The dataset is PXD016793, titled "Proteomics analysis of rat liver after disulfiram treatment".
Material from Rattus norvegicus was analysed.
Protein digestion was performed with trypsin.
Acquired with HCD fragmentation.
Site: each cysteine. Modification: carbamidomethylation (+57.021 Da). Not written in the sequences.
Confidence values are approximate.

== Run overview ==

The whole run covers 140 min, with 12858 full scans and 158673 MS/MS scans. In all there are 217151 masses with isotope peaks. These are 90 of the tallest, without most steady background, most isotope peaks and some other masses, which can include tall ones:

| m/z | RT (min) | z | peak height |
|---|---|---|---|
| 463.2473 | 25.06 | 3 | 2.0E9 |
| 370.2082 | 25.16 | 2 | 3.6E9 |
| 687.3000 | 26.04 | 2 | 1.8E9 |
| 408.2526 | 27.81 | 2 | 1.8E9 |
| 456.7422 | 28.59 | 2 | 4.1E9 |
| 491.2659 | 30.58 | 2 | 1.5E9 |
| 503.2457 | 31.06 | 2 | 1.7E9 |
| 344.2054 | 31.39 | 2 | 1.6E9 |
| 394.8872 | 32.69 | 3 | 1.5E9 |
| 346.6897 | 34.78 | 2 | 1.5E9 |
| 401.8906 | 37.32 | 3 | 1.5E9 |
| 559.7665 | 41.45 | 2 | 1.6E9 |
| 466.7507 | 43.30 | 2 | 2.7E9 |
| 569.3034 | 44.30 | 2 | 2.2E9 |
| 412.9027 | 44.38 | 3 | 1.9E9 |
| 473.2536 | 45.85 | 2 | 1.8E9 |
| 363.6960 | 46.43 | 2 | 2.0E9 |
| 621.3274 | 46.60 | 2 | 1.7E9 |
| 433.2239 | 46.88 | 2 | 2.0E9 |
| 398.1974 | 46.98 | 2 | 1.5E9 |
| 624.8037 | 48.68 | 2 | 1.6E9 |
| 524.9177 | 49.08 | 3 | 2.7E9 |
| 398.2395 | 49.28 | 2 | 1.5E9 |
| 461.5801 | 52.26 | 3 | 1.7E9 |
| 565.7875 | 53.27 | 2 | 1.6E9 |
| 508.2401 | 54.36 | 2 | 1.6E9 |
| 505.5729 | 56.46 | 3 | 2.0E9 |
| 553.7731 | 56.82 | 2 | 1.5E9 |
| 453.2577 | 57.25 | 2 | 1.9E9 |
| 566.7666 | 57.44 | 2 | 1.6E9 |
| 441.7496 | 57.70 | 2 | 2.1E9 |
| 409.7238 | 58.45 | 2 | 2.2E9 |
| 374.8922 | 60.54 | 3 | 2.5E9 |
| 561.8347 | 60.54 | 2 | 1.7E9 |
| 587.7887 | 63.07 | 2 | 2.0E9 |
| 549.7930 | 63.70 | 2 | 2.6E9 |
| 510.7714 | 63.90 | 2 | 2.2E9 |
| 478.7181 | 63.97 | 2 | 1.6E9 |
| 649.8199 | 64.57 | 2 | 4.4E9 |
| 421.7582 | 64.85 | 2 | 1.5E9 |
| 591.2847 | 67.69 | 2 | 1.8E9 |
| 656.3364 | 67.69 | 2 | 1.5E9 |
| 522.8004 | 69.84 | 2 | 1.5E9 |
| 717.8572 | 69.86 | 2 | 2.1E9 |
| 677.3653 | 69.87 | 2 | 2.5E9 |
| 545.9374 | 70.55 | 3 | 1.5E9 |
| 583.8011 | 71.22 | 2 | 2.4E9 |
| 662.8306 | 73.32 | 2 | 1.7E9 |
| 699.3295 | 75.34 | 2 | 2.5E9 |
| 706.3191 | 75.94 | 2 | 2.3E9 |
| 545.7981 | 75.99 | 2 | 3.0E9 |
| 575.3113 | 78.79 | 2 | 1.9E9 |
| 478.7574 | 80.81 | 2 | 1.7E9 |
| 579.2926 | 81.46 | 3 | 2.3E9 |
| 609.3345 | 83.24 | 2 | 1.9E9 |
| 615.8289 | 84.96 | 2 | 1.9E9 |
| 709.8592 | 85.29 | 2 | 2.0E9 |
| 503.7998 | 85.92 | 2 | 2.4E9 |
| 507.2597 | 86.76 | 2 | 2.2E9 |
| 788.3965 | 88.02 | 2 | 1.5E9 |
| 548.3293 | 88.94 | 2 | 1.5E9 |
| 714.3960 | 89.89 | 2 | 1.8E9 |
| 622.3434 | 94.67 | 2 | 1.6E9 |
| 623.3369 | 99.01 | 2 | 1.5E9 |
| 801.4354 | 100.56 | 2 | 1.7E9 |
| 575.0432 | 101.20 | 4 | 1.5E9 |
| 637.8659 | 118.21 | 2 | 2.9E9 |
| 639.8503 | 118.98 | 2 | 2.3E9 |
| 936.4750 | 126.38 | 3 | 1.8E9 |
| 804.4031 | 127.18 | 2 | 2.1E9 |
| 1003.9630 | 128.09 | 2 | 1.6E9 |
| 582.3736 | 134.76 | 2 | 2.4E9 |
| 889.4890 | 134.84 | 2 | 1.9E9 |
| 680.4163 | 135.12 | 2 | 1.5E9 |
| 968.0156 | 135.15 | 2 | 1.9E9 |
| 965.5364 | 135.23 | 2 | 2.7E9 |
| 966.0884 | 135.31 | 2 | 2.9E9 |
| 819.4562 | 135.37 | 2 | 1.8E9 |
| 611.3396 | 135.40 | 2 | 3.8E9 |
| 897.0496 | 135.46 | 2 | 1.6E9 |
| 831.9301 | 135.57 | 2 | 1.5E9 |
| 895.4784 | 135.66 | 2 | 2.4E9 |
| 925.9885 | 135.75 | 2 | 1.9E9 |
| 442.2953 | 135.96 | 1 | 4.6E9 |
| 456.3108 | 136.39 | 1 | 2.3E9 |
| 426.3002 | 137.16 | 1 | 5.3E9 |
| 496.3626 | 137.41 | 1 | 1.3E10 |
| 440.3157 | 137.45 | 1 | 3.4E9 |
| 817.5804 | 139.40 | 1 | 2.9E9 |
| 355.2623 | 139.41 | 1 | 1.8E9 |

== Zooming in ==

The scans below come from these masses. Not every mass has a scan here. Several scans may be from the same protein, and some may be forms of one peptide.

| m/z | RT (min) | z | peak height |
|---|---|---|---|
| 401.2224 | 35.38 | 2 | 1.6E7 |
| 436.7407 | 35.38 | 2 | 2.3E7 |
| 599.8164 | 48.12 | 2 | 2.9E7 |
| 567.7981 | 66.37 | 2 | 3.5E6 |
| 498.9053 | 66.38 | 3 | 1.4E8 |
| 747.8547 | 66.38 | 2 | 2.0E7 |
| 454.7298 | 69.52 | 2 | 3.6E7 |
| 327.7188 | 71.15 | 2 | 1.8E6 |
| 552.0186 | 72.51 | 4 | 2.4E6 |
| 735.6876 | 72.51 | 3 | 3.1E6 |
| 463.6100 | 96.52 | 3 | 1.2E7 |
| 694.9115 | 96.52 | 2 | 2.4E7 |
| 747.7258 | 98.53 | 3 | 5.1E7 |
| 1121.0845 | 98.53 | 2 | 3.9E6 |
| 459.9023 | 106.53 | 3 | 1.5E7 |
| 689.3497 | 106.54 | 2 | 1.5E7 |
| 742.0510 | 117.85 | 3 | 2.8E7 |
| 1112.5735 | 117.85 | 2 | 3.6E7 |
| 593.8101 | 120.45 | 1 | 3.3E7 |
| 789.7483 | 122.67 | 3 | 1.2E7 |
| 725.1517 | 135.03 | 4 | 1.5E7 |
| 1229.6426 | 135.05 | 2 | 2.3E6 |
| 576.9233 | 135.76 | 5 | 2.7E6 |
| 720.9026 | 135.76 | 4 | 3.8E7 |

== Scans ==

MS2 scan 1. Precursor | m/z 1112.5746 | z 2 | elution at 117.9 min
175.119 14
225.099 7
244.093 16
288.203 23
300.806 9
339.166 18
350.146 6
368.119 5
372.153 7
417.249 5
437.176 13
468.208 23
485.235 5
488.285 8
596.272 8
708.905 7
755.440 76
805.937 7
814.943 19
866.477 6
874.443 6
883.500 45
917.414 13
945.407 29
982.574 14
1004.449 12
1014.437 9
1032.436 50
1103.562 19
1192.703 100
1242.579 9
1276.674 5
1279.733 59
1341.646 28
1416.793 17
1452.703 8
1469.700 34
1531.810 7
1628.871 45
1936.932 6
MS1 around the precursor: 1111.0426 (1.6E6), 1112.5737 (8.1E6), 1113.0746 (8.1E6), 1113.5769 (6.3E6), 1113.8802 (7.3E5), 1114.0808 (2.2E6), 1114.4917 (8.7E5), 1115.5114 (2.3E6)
Interpretation: [Gln->pyro-Glu]-QLNEQPDHSPLVQPGLAELR (very high)
What each peak is: y1 at 175.119, int(HS) at 225.099, int(NE) at 244.093, y2 at 288.203, b3 at 339.166, int(PDH) at 350.146, int(NEQ) at 372.153, y3 at 417.249, int(PDHS) at 437.176, b4 at 468.208, int(LNEQ) at 485.235, y4 at 488.285, b5 at 596.272, y13++ at 708.905, y7 at 755.440, y15-H2O++ at 805.937, y15++ at 814.943, y8-NH3 at 866.477, y8 at 883.500, a8 at 917.414, b8 at 945.407, y9 at 982.574, a9 at 1004.449, b9-H2O at 1014.437, b9 at 1032.436, precursor-H2O++ at 1103.562, y11 at 1192.703, b11 at 1242.579, y12 at 1279.733, b12 at 1341.646, y13 at 1416.793, b13 at 1469.700, y14 at 1531.810, y15 at 1628.871, b18 at 1936.932

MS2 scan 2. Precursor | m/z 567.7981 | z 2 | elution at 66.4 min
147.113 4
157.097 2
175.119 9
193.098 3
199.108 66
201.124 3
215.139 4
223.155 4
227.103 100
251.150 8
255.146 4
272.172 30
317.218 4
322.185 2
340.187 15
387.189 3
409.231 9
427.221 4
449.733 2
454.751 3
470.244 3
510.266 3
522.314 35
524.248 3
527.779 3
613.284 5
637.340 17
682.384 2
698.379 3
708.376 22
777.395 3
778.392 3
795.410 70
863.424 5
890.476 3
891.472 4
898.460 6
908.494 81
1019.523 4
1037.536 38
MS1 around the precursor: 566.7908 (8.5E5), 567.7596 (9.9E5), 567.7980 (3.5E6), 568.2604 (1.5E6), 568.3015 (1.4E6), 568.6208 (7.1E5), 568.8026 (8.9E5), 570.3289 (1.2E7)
Interpretation: PELSADLHPR (very high)
What each peak is: y1 at 175.119, a2 at 199.108, int(LS) at 201.124, int(LH-CO) at 223.155, b2 at 227.103, int(LH) at 251.150, y2-NH3 at 255.146, y2 at 272.172, b3 at 340.187, int(LSAD) at 387.189, y3 at 409.231, b4 at 427.221, y8++ at 454.751, y9-H2O++ at 510.266, y4 at 522.314, b6 at 613.284, y5 at 637.340, y6 at 708.376, y7-H2O at 777.395, y7-NH3 at 778.392, y7 at 795.410, b8 at 863.424, y8-H2O at 890.476, y8-NH3 at 891.472, y8 at 908.494, y9-H2O at 1019.523, y9 at 1037.536

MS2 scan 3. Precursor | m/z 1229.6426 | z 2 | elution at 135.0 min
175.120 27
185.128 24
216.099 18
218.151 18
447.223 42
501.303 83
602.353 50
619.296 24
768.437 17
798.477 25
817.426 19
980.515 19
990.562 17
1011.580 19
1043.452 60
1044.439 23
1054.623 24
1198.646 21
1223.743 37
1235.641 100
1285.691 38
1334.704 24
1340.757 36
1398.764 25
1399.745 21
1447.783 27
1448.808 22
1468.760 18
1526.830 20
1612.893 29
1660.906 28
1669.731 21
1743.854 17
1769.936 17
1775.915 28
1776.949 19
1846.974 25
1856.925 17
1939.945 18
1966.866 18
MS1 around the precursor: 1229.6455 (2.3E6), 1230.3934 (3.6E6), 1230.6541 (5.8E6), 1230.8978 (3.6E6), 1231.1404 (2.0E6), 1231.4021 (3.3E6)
Interpretation: AIFDLEGWQISHAFQITPSVAK (very high)
What each peak is: b2 at 185.128, y2 at 218.151, b4 at 447.223, y5 at 501.303, y6 at 602.353, y9 at 990.562, y11 at 1198.646, y12 at 1285.691, y13 at 1398.764, y14 at 1526.830, b15 at 1743.854, y16 at 1769.936, b16 at 1856.925, b17-H2O at 1939.945
Probably mixed in: KGTVLLADNVIVPGTPDFLAYVR (2+, m/z 1229.69): y1 at 175.120, y6 at 768.437, b8 at 798.477, y8 at 980.515, b10 at 1011.580, b12 at 1223.743, y11 at 1235.641, y12 at 1334.704, y15 at 1660.906, y17 at 1846.974

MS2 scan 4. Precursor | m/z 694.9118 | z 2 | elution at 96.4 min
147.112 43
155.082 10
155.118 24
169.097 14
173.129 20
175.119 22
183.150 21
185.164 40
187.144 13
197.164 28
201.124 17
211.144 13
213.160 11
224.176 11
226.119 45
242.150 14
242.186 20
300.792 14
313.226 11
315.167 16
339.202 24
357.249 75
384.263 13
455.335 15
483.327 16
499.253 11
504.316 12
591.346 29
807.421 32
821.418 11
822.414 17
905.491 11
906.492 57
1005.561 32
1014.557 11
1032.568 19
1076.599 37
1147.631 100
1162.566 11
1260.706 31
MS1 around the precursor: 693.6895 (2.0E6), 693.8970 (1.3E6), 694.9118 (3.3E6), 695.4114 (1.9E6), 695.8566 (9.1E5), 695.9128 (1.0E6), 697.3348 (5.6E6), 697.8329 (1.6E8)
Interpretation: KIAAVVTDSFPLK (very high)
What each peak is: y1 at 147.112, int(VT-CO) at 173.129, int(PL-CO) at 183.150, int(VT) at 201.124, int(PL) at 211.144, b2-H2O at 224.176, int(AAV) at 242.150, b2 at 242.186, b3 at 313.226, y3 at 357.249, b4 at 384.263, a5 at 455.335, b5 at 483.327, y4 at 504.316, y5 at 591.346, y7 at 807.421, y8 at 906.492, y9 at 1005.561, b10-H2O at 1014.557, b10 at 1032.568, y10 at 1076.599, y11 at 1147.631, y12 at 1260.706

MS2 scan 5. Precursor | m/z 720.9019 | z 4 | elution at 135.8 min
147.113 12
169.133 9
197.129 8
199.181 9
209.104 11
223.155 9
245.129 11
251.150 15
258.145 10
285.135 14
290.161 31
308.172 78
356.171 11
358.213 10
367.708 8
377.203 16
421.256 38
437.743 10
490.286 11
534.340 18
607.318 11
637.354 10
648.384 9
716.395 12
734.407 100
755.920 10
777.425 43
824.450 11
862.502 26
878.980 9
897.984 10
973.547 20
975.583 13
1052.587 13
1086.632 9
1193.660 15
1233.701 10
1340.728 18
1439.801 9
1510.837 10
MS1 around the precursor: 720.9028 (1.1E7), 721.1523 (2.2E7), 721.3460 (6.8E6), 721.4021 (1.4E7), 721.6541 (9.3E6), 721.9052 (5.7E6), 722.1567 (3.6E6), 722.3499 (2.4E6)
Interpretation: GIHLINEPVIFHAVFSMIKPFLTEK (very high)
What each peak is: y1 at 147.113, int(PV-CO) at 169.133, int(PV) at 197.129, int(HA) at 209.104, int(IH-CO) at 223.155, int(PF) at 245.129, int(IH) at 251.150, y2-H2O at 258.145, int(FH) at 285.135, b3-H2O at 290.161, b3 at 308.172, int(FHA) at 356.171, int(PFL) at 358.213, y6++ at 367.708, y3 at 377.203, b4 at 421.256, b8++ at 437.743, y4 at 490.286, b5 at 534.340, y5 at 637.354, b6 at 648.384, b19+++ at 716.395, y6 at 734.407, y13++ at 755.920, b7 at 777.425, y14++ at 824.450, y7 at 862.502, b16-H2O++ at 878.980, y15++ at 897.984, b9 at 973.547, y8 at 975.583, y18++ at 1052.587, b10 at 1086.632, y10 at 1193.660, b11 at 1233.701, y11 at 1340.728, y12 at 1439.801, y13 at 1510.837

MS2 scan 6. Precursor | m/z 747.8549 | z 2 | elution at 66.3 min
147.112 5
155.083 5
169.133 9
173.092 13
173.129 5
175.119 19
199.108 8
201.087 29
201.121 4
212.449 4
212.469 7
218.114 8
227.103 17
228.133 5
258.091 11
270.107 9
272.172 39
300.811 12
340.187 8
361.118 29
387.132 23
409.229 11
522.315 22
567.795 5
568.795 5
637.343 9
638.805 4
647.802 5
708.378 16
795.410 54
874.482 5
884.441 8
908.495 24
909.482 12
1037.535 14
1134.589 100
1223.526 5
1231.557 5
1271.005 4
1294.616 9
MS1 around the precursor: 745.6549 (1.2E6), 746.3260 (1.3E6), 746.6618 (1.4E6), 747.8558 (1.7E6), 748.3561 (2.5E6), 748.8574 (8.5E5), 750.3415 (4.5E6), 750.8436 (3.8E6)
Compared with scan 2, the neutral mass is about 360.11 Da heavier. Shared peaks include scan 2's y2, y3, y4, y5, y6, y7, y8 and y9. Shifted by that mass: scan 2's b8 to 1223.526 (b11 here).
Interpretation: AECPELSADLHPR (very high)
What each peak is: a2 at 173.092, int(LS-CO) at 173.129, y1 at 175.119, int(PE-CO) at 199.108, b2 at 201.087, int(LS) at 201.121, int(PE) at 227.103, int(CP) at 258.091, y2 at 272.172, int(PEL) at 340.187, b3 at 361.118, int(ECP) at 387.132, y3 at 409.229, y4 at 522.315, y10++ at 567.795, y5 at 637.343, y11-H2O++ at 638.805, y6 at 708.378, y7 at 795.410, y8 at 908.495, y9 at 1037.535, y10 at 1134.589, b11 at 1223.526, y11 at 1294.616

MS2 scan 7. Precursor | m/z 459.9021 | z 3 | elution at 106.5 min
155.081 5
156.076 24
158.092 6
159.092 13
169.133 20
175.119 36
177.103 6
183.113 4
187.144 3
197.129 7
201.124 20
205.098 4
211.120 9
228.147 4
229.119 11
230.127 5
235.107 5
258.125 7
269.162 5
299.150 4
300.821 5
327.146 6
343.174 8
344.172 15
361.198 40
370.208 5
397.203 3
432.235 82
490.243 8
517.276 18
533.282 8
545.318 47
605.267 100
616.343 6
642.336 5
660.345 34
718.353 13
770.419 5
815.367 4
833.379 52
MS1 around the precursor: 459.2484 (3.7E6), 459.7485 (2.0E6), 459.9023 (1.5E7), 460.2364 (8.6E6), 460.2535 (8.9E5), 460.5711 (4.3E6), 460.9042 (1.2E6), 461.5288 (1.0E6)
Interpretation: ARDFDLDLAWR (very high)
What each peak is: y1-NH3 at 158.092, Imm-W at 159.092, y1 at 175.119, int(DL-CO) at 201.124, b2-NH3 at 211.120, b2 at 228.147, int(DL) at 229.119, int(AW-CO) at 230.127, int(AW) at 258.125, b3 at 343.174, y2-NH3 at 344.172, y2 at 361.198, y3 at 432.235, b4 at 490.243, y4 at 545.318, b5 at 605.267, y5-H2O at 642.336, y5 at 660.345, b6 at 718.353, b7-H2O at 815.367, b7 at 833.379

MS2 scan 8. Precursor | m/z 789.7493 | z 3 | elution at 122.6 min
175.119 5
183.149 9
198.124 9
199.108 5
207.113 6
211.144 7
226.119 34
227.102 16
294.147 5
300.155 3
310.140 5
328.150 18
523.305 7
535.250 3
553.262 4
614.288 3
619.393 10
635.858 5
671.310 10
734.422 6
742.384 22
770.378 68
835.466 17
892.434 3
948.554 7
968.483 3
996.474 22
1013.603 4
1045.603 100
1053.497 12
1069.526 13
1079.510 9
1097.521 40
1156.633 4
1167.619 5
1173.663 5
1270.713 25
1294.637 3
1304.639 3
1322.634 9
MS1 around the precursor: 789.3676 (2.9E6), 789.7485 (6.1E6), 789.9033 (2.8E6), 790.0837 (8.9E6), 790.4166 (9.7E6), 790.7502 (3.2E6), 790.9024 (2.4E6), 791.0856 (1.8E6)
Interpretation: RAQEEGVPETPQPLTDAFLLR (very high)
What each peak is: y1 at 175.119, int(PL-CO) at 183.149, int(PQ-CO) at 198.124, int(TP) at 199.108, int(PL) at 211.144, int(PQ) at 226.119, int(PE) at 227.102, int(PET-H2O) at 310.140, int(PET) at 328.150, y9++ at 523.305, int(PETPQ) at 553.262, b5 at 614.288, y5 at 619.393, y11++ at 635.858, b6 at 671.310, y6 at 734.422, a7 at 742.384, b7 at 770.378, y7 at 835.466, y8 at 948.554, a9 at 968.483, b9 at 996.474, y9 at 1045.603, a10 at 1069.526, b10-H2O at 1079.510, b10 at 1097.521, y10-NH3 at 1156.633, y10 at 1173.663, y11 at 1270.713, a12 at 1294.637, b12 at 1322.634

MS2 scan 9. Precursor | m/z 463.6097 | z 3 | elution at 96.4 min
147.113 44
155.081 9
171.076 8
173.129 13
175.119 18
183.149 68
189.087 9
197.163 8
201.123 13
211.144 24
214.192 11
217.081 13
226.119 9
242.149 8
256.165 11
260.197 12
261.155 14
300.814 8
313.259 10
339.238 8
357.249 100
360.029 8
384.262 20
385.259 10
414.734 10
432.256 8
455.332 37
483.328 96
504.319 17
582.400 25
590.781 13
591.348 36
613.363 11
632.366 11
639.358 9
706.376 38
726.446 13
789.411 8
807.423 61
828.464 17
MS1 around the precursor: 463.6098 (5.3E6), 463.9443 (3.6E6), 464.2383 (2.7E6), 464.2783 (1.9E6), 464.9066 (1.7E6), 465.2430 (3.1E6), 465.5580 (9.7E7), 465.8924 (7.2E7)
Same neutral mass as scan 4, at another charge and at about the same time. The peaks in common include that scan's b4, b5, y1, y3, y4, y5 and y7.
Interpretation: KIAAVVTDSFPLK (very high)
What each peak is: y1 at 147.113, int(VT-CO) at 173.129, int(PL-CO) at 183.149, int(TD-CO) at 189.087, int(VT) at 201.123, int(PL) at 211.144, a2 at 214.192, int(TD) at 217.081, int(AAV) at 242.149, int(IAA) at 256.165, y2 at 260.197, y3-H2O at 339.238, y3 at 357.249, b4 at 384.262, a5 at 455.332, b5 at 483.328, y4 at 504.319, b6 at 582.400, y5 at 591.348, y6 at 706.376, y7-H2O at 789.411, y7 at 807.423

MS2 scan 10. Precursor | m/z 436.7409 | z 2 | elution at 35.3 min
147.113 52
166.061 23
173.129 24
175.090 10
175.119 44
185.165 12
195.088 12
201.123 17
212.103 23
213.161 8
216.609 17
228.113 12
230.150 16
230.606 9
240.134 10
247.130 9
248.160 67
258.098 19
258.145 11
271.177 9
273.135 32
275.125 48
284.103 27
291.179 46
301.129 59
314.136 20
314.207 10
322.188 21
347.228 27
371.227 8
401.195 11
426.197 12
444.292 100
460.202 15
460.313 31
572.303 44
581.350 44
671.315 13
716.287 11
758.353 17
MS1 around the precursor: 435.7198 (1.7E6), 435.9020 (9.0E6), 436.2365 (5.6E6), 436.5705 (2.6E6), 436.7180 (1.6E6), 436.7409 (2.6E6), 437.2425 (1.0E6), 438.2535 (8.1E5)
Interpretation: AGYHGVLR (high)
What each peak is: y1 at 175.119, y2-NH3 at 271.177, y5++ at 291.179, y4 at 444.292, y5 at 581.350

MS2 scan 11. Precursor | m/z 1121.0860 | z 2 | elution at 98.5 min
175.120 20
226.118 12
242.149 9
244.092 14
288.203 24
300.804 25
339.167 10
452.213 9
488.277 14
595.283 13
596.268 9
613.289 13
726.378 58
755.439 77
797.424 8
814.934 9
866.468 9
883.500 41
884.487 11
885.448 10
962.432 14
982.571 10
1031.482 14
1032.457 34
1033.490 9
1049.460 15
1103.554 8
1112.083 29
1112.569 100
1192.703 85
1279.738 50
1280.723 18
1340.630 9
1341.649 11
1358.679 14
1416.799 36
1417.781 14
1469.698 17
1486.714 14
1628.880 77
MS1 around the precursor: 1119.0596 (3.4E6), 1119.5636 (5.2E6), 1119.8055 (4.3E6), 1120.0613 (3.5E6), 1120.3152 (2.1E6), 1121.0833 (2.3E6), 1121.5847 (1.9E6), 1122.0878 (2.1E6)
Against scan 1, this peptide measures about 17.02 Da heavier. The peaks in common include that scan's y7, y8, y9, y11, y12, y13, y15 and y15++. Shifted by that mass: that scan's b5 to 613.289, b8 to 962.432, b9 to 1049.460, b12 to 1358.679, b13 to 1486.714.
Interpretation: QLNEQPDHSPLVQPGLAELR (very high)
What each peak is: y1 at 175.120, int(QP) at 226.118, b2 at 242.149, int(NE) at 244.092, y2 at 288.203, b3-NH3 at 339.167, y4 at 488.277, b5-H2O at 595.283, b5-NH3 at 596.268, b5 at 613.289, y7 at 755.439, y15++ at 814.934, y8-NH3 at 866.468, y8 at 883.500, b8 at 962.432, y9 at 982.571, b9-NH3 at 1032.457, b9 at 1049.460, precursor-H2O++ at 1112.083, precursor-NH3++ at 1112.569, y11 at 1192.703, y12 at 1279.738, b12-NH3 at 1341.649, b12 at 1358.679, y13 at 1416.799, b13-NH3 at 1469.698, b13 at 1486.714, y15 at 1628.880

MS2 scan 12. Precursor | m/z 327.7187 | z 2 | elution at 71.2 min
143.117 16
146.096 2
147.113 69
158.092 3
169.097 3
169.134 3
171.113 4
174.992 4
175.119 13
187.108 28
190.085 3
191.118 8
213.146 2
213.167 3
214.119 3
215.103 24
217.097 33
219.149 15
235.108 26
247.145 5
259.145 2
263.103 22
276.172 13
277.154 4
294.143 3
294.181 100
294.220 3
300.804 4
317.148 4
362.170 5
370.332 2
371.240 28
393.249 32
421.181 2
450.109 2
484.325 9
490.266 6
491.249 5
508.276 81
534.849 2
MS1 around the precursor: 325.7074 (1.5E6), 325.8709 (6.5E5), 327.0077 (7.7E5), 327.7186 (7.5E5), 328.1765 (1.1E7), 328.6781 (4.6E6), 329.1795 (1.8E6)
Interpretation: unidentified

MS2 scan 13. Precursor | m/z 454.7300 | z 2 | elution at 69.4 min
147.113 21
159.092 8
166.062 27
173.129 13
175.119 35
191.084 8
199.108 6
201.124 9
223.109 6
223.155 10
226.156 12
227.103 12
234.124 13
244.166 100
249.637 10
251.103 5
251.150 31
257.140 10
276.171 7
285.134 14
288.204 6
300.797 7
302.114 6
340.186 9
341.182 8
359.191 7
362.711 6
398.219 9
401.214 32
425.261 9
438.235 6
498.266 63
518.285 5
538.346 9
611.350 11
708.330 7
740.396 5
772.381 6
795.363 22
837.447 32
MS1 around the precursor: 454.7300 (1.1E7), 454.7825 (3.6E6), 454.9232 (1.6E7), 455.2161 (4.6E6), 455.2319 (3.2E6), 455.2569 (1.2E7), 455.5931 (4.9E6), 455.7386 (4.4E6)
Interpretation: ISYWDPK (very high)
What each peak is: y1 at 147.113, Imm-W at 159.092, a2 at 173.129, b2 at 201.124, y2-H2O at 226.156, y2 at 244.166, y3-H2O at 341.182, y3 at 359.191, y5 at 708.330, y6 at 795.363
Probably mixed in: IHFKPELPPER (3+, m/z 454.92): y1 at 175.119, b2 at 251.150, b3 at 398.219, y3 at 401.214, y4 at 498.266, y5 at 611.350, y6 at 740.396, y7 at 837.447

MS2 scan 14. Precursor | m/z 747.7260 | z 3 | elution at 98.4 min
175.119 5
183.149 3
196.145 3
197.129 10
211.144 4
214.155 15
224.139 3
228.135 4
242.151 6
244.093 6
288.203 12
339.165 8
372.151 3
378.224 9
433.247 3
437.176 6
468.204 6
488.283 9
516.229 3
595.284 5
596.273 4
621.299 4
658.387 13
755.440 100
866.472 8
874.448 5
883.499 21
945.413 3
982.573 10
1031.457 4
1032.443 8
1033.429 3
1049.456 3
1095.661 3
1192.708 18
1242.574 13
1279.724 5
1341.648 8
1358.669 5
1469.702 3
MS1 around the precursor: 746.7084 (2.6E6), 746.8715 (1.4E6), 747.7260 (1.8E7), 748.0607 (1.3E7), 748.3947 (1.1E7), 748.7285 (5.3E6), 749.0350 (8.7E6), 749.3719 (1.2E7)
Same neutral mass as scan 11, in a different charge state and at about the same time. Recurring here: that scan's y1, y2, y4, y7, y8, y9, y11 and y12.
Interpretation: QLNEQPDHSPLVQPGLAELR (very high)
What each peak is: y1 at 175.119, int(PL-CO) at 183.149, int(PL) at 211.144, a2 at 214.155, b2-H2O at 224.139, int(LN) at 228.135, b2 at 242.151, int(NE) at 244.093, y2 at 288.203, b3-NH3 at 339.165, int(NEQ) at 372.151, y7++ at 378.224, y8-H2O++ at 433.247, int(PDHS) at 437.176, b4-NH3 at 468.204, y4 at 488.283, b9-H2O++ at 516.229, b5-H2O at 595.284, b5-NH3 at 596.273, b11-H2O++ at 621.299, y6 at 658.387, y7 at 755.440, y8-NH3 at 866.472, y8 at 883.499, b8-NH3 at 945.413, y9 at 982.573, b9-H2O at 1031.457, b9-NH3 at 1032.443, b9 at 1049.456, y10 at 1095.661, y11 at 1192.708, b11-NH3 at 1242.574, y12 at 1279.724, b12-NH3 at 1341.648, b12 at 1358.669, b13-NH3 at 1469.702

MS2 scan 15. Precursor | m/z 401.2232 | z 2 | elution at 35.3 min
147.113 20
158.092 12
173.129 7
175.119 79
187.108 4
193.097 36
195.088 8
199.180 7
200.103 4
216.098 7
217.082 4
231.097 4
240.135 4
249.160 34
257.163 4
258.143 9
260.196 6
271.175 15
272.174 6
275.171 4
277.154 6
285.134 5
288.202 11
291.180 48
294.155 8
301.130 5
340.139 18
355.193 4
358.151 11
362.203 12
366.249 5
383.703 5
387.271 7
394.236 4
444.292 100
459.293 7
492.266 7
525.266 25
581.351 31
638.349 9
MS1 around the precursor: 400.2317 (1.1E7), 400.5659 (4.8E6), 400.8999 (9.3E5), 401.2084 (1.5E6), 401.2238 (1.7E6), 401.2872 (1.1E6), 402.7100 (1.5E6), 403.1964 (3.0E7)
Compared with scan 10, this peptide measures about 71.04 Da lighter. The two peak together, so the shorter may have broken off the longer in the ion source. Recurring here: scan 10's y1, y4, y5 and y5++.
Interpretation: GYHGVLR (very high)
What each peak is: y1-NH3 at 158.092, y1 at 175.119, a2 at 193.097, int(HG) at 195.088, y2-NH3 at 271.175, y2 at 288.202, y5++ at 291.180, int(HGV) at 294.155, int(YH) at 301.130, b3-H2O at 340.139, b3 at 358.151, y3 at 387.271, y4 at 444.292, y5 at 581.351

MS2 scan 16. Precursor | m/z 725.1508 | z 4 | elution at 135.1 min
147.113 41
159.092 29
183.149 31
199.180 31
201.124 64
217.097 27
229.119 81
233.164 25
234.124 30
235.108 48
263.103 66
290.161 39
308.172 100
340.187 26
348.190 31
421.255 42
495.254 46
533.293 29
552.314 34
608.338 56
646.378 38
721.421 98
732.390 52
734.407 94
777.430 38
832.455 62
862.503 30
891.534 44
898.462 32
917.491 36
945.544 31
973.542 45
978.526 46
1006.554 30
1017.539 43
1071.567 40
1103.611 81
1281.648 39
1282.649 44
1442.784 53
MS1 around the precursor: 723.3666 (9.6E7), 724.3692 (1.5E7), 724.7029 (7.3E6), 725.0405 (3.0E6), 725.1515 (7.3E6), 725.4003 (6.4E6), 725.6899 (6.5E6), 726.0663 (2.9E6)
Interpretation: GIHLINEPVIFHAVFSM[Oxidation]IKPFLTEK selected as M+1 (high)
What each peak is: y1 at 147.113, b3-H2O at 290.161, b3 at 308.172, b4 at 421.255, y6 at 734.407, b7 at 777.430, y14++ at 832.455, y7 at 862.503, b24+++ at 917.491, b9 at 973.542

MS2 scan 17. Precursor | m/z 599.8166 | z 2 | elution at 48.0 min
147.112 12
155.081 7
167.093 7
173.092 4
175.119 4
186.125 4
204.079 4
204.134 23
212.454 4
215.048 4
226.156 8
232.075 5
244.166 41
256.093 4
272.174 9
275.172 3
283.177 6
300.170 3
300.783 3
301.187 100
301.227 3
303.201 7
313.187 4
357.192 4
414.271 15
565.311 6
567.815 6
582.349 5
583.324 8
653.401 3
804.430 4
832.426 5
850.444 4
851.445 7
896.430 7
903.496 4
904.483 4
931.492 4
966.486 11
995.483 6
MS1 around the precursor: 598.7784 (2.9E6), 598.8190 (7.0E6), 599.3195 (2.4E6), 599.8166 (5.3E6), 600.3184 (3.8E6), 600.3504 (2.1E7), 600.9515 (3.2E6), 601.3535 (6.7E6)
Interpretation: [Acetyl]-AEM[Oxidation]RPGPVVGK (high)
What each peak is: y1 at 147.112, y2-H2O at 186.125, y2 at 204.134, y3 at 303.201, precursor-CH4SO++ at 567.815, y7 at 653.401, b8-CH4SO at 832.426, b8 at 896.430, b9-CH4SO at 931.492, b9 at 995.483

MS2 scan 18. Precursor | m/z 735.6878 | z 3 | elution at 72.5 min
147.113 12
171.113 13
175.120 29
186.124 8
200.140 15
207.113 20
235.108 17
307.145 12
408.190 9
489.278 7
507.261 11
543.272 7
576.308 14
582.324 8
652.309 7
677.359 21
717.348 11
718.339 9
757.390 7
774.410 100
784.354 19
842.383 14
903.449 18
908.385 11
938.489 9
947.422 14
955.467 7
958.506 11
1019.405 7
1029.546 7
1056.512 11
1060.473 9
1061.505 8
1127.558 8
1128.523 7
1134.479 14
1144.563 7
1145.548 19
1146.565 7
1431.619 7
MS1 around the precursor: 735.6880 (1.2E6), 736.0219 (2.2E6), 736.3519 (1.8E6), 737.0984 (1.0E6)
Interpretation: SFFHQHYLGGQEPTSSNIR (very high)
What each peak is: int(LG) at 171.113, y1 at 175.120, a2 at 207.113, b2 at 235.108, y4 at 489.278, y9-H2O++ at 507.261, y5 at 576.308, y6 at 677.359, y7-NH3 at 757.390, y7 at 774.410, b6 at 784.354, y8 at 903.449, b7 at 947.422, y11-H2O at 1127.558, y11-NH3 at 1128.523, y11 at 1145.548

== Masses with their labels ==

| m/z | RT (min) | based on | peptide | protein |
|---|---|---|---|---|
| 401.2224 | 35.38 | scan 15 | GYHGVLR | Ttpa |
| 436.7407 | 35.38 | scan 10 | AGYHGVLR | Ttpa |
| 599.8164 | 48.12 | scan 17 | [Acetyl]-AEM[Oxidation]RPGPVVGK | Ttpa |
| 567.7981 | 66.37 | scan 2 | PELSADLHPR | Ttpa |
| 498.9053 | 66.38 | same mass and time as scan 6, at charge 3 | AECPELSADLHPR | Ttpa |
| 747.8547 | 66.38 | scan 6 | AECPELSADLHPR | Ttpa |
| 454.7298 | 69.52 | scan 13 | ISYWDPK | Ttpa |
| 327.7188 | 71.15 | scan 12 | unknown | - |
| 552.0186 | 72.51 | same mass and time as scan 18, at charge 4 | SFFHQHYLGGQEPTSSNIR | Bag6 |
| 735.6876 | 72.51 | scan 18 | SFFHQHYLGGQEPTSSNIR | Bag6 |
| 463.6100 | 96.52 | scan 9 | KIAAVVTDSFPLK | Ttpa |
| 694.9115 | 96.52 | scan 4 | KIAAVVTDSFPLK | Ttpa |
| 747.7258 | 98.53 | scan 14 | QLNEQPDHSPLVQPGLAELR | Ttpa |
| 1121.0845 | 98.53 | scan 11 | QLNEQPDHSPLVQPGLAELR | Ttpa |
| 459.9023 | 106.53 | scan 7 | ARDFDLDLAWR | Ttpa |
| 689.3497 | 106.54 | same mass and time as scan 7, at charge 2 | ARDFDLDLAWR | Ttpa |
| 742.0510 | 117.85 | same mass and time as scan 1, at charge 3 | [Gln->pyro-Glu]-QLNEQPDHSPLVQPGLAELR | Ttpa |
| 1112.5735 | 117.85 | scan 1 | [Gln->pyro-Glu]-QLNEQPDHSPLVQPGLAELR | Ttpa |
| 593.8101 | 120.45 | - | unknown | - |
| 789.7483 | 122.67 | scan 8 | RAQEEGVPETPQPLTDAFLLR | Ttpa |
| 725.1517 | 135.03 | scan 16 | GIHLINEPVIFHAVFSM[Oxidation]IKPFLTEK selected as M+1 | Ttpa |
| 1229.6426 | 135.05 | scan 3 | AIFDLEGWQISHAFQITPSVAK | Ttpa |
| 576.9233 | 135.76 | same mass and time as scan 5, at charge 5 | GIHLINEPVIFHAVFSMIKPFLTEK | Ttpa |
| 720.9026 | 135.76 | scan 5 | GIHLINEPVIFHAVFSMIKPFLTEK | Ttpa |

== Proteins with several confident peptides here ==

- Scans 1, 2, 3, 4, 5, 6, 7, 8, 9, 10, 11, 13, 14, 15, 16 and 17: 12 peptides of Alpha-tocopherol transfer protein (Ttpa, P41034). These scans cover residues 2-32, 34-54, 58-68, 78-90, 98-105, 119-125, 156-190 and 193-217 of its 278 residues.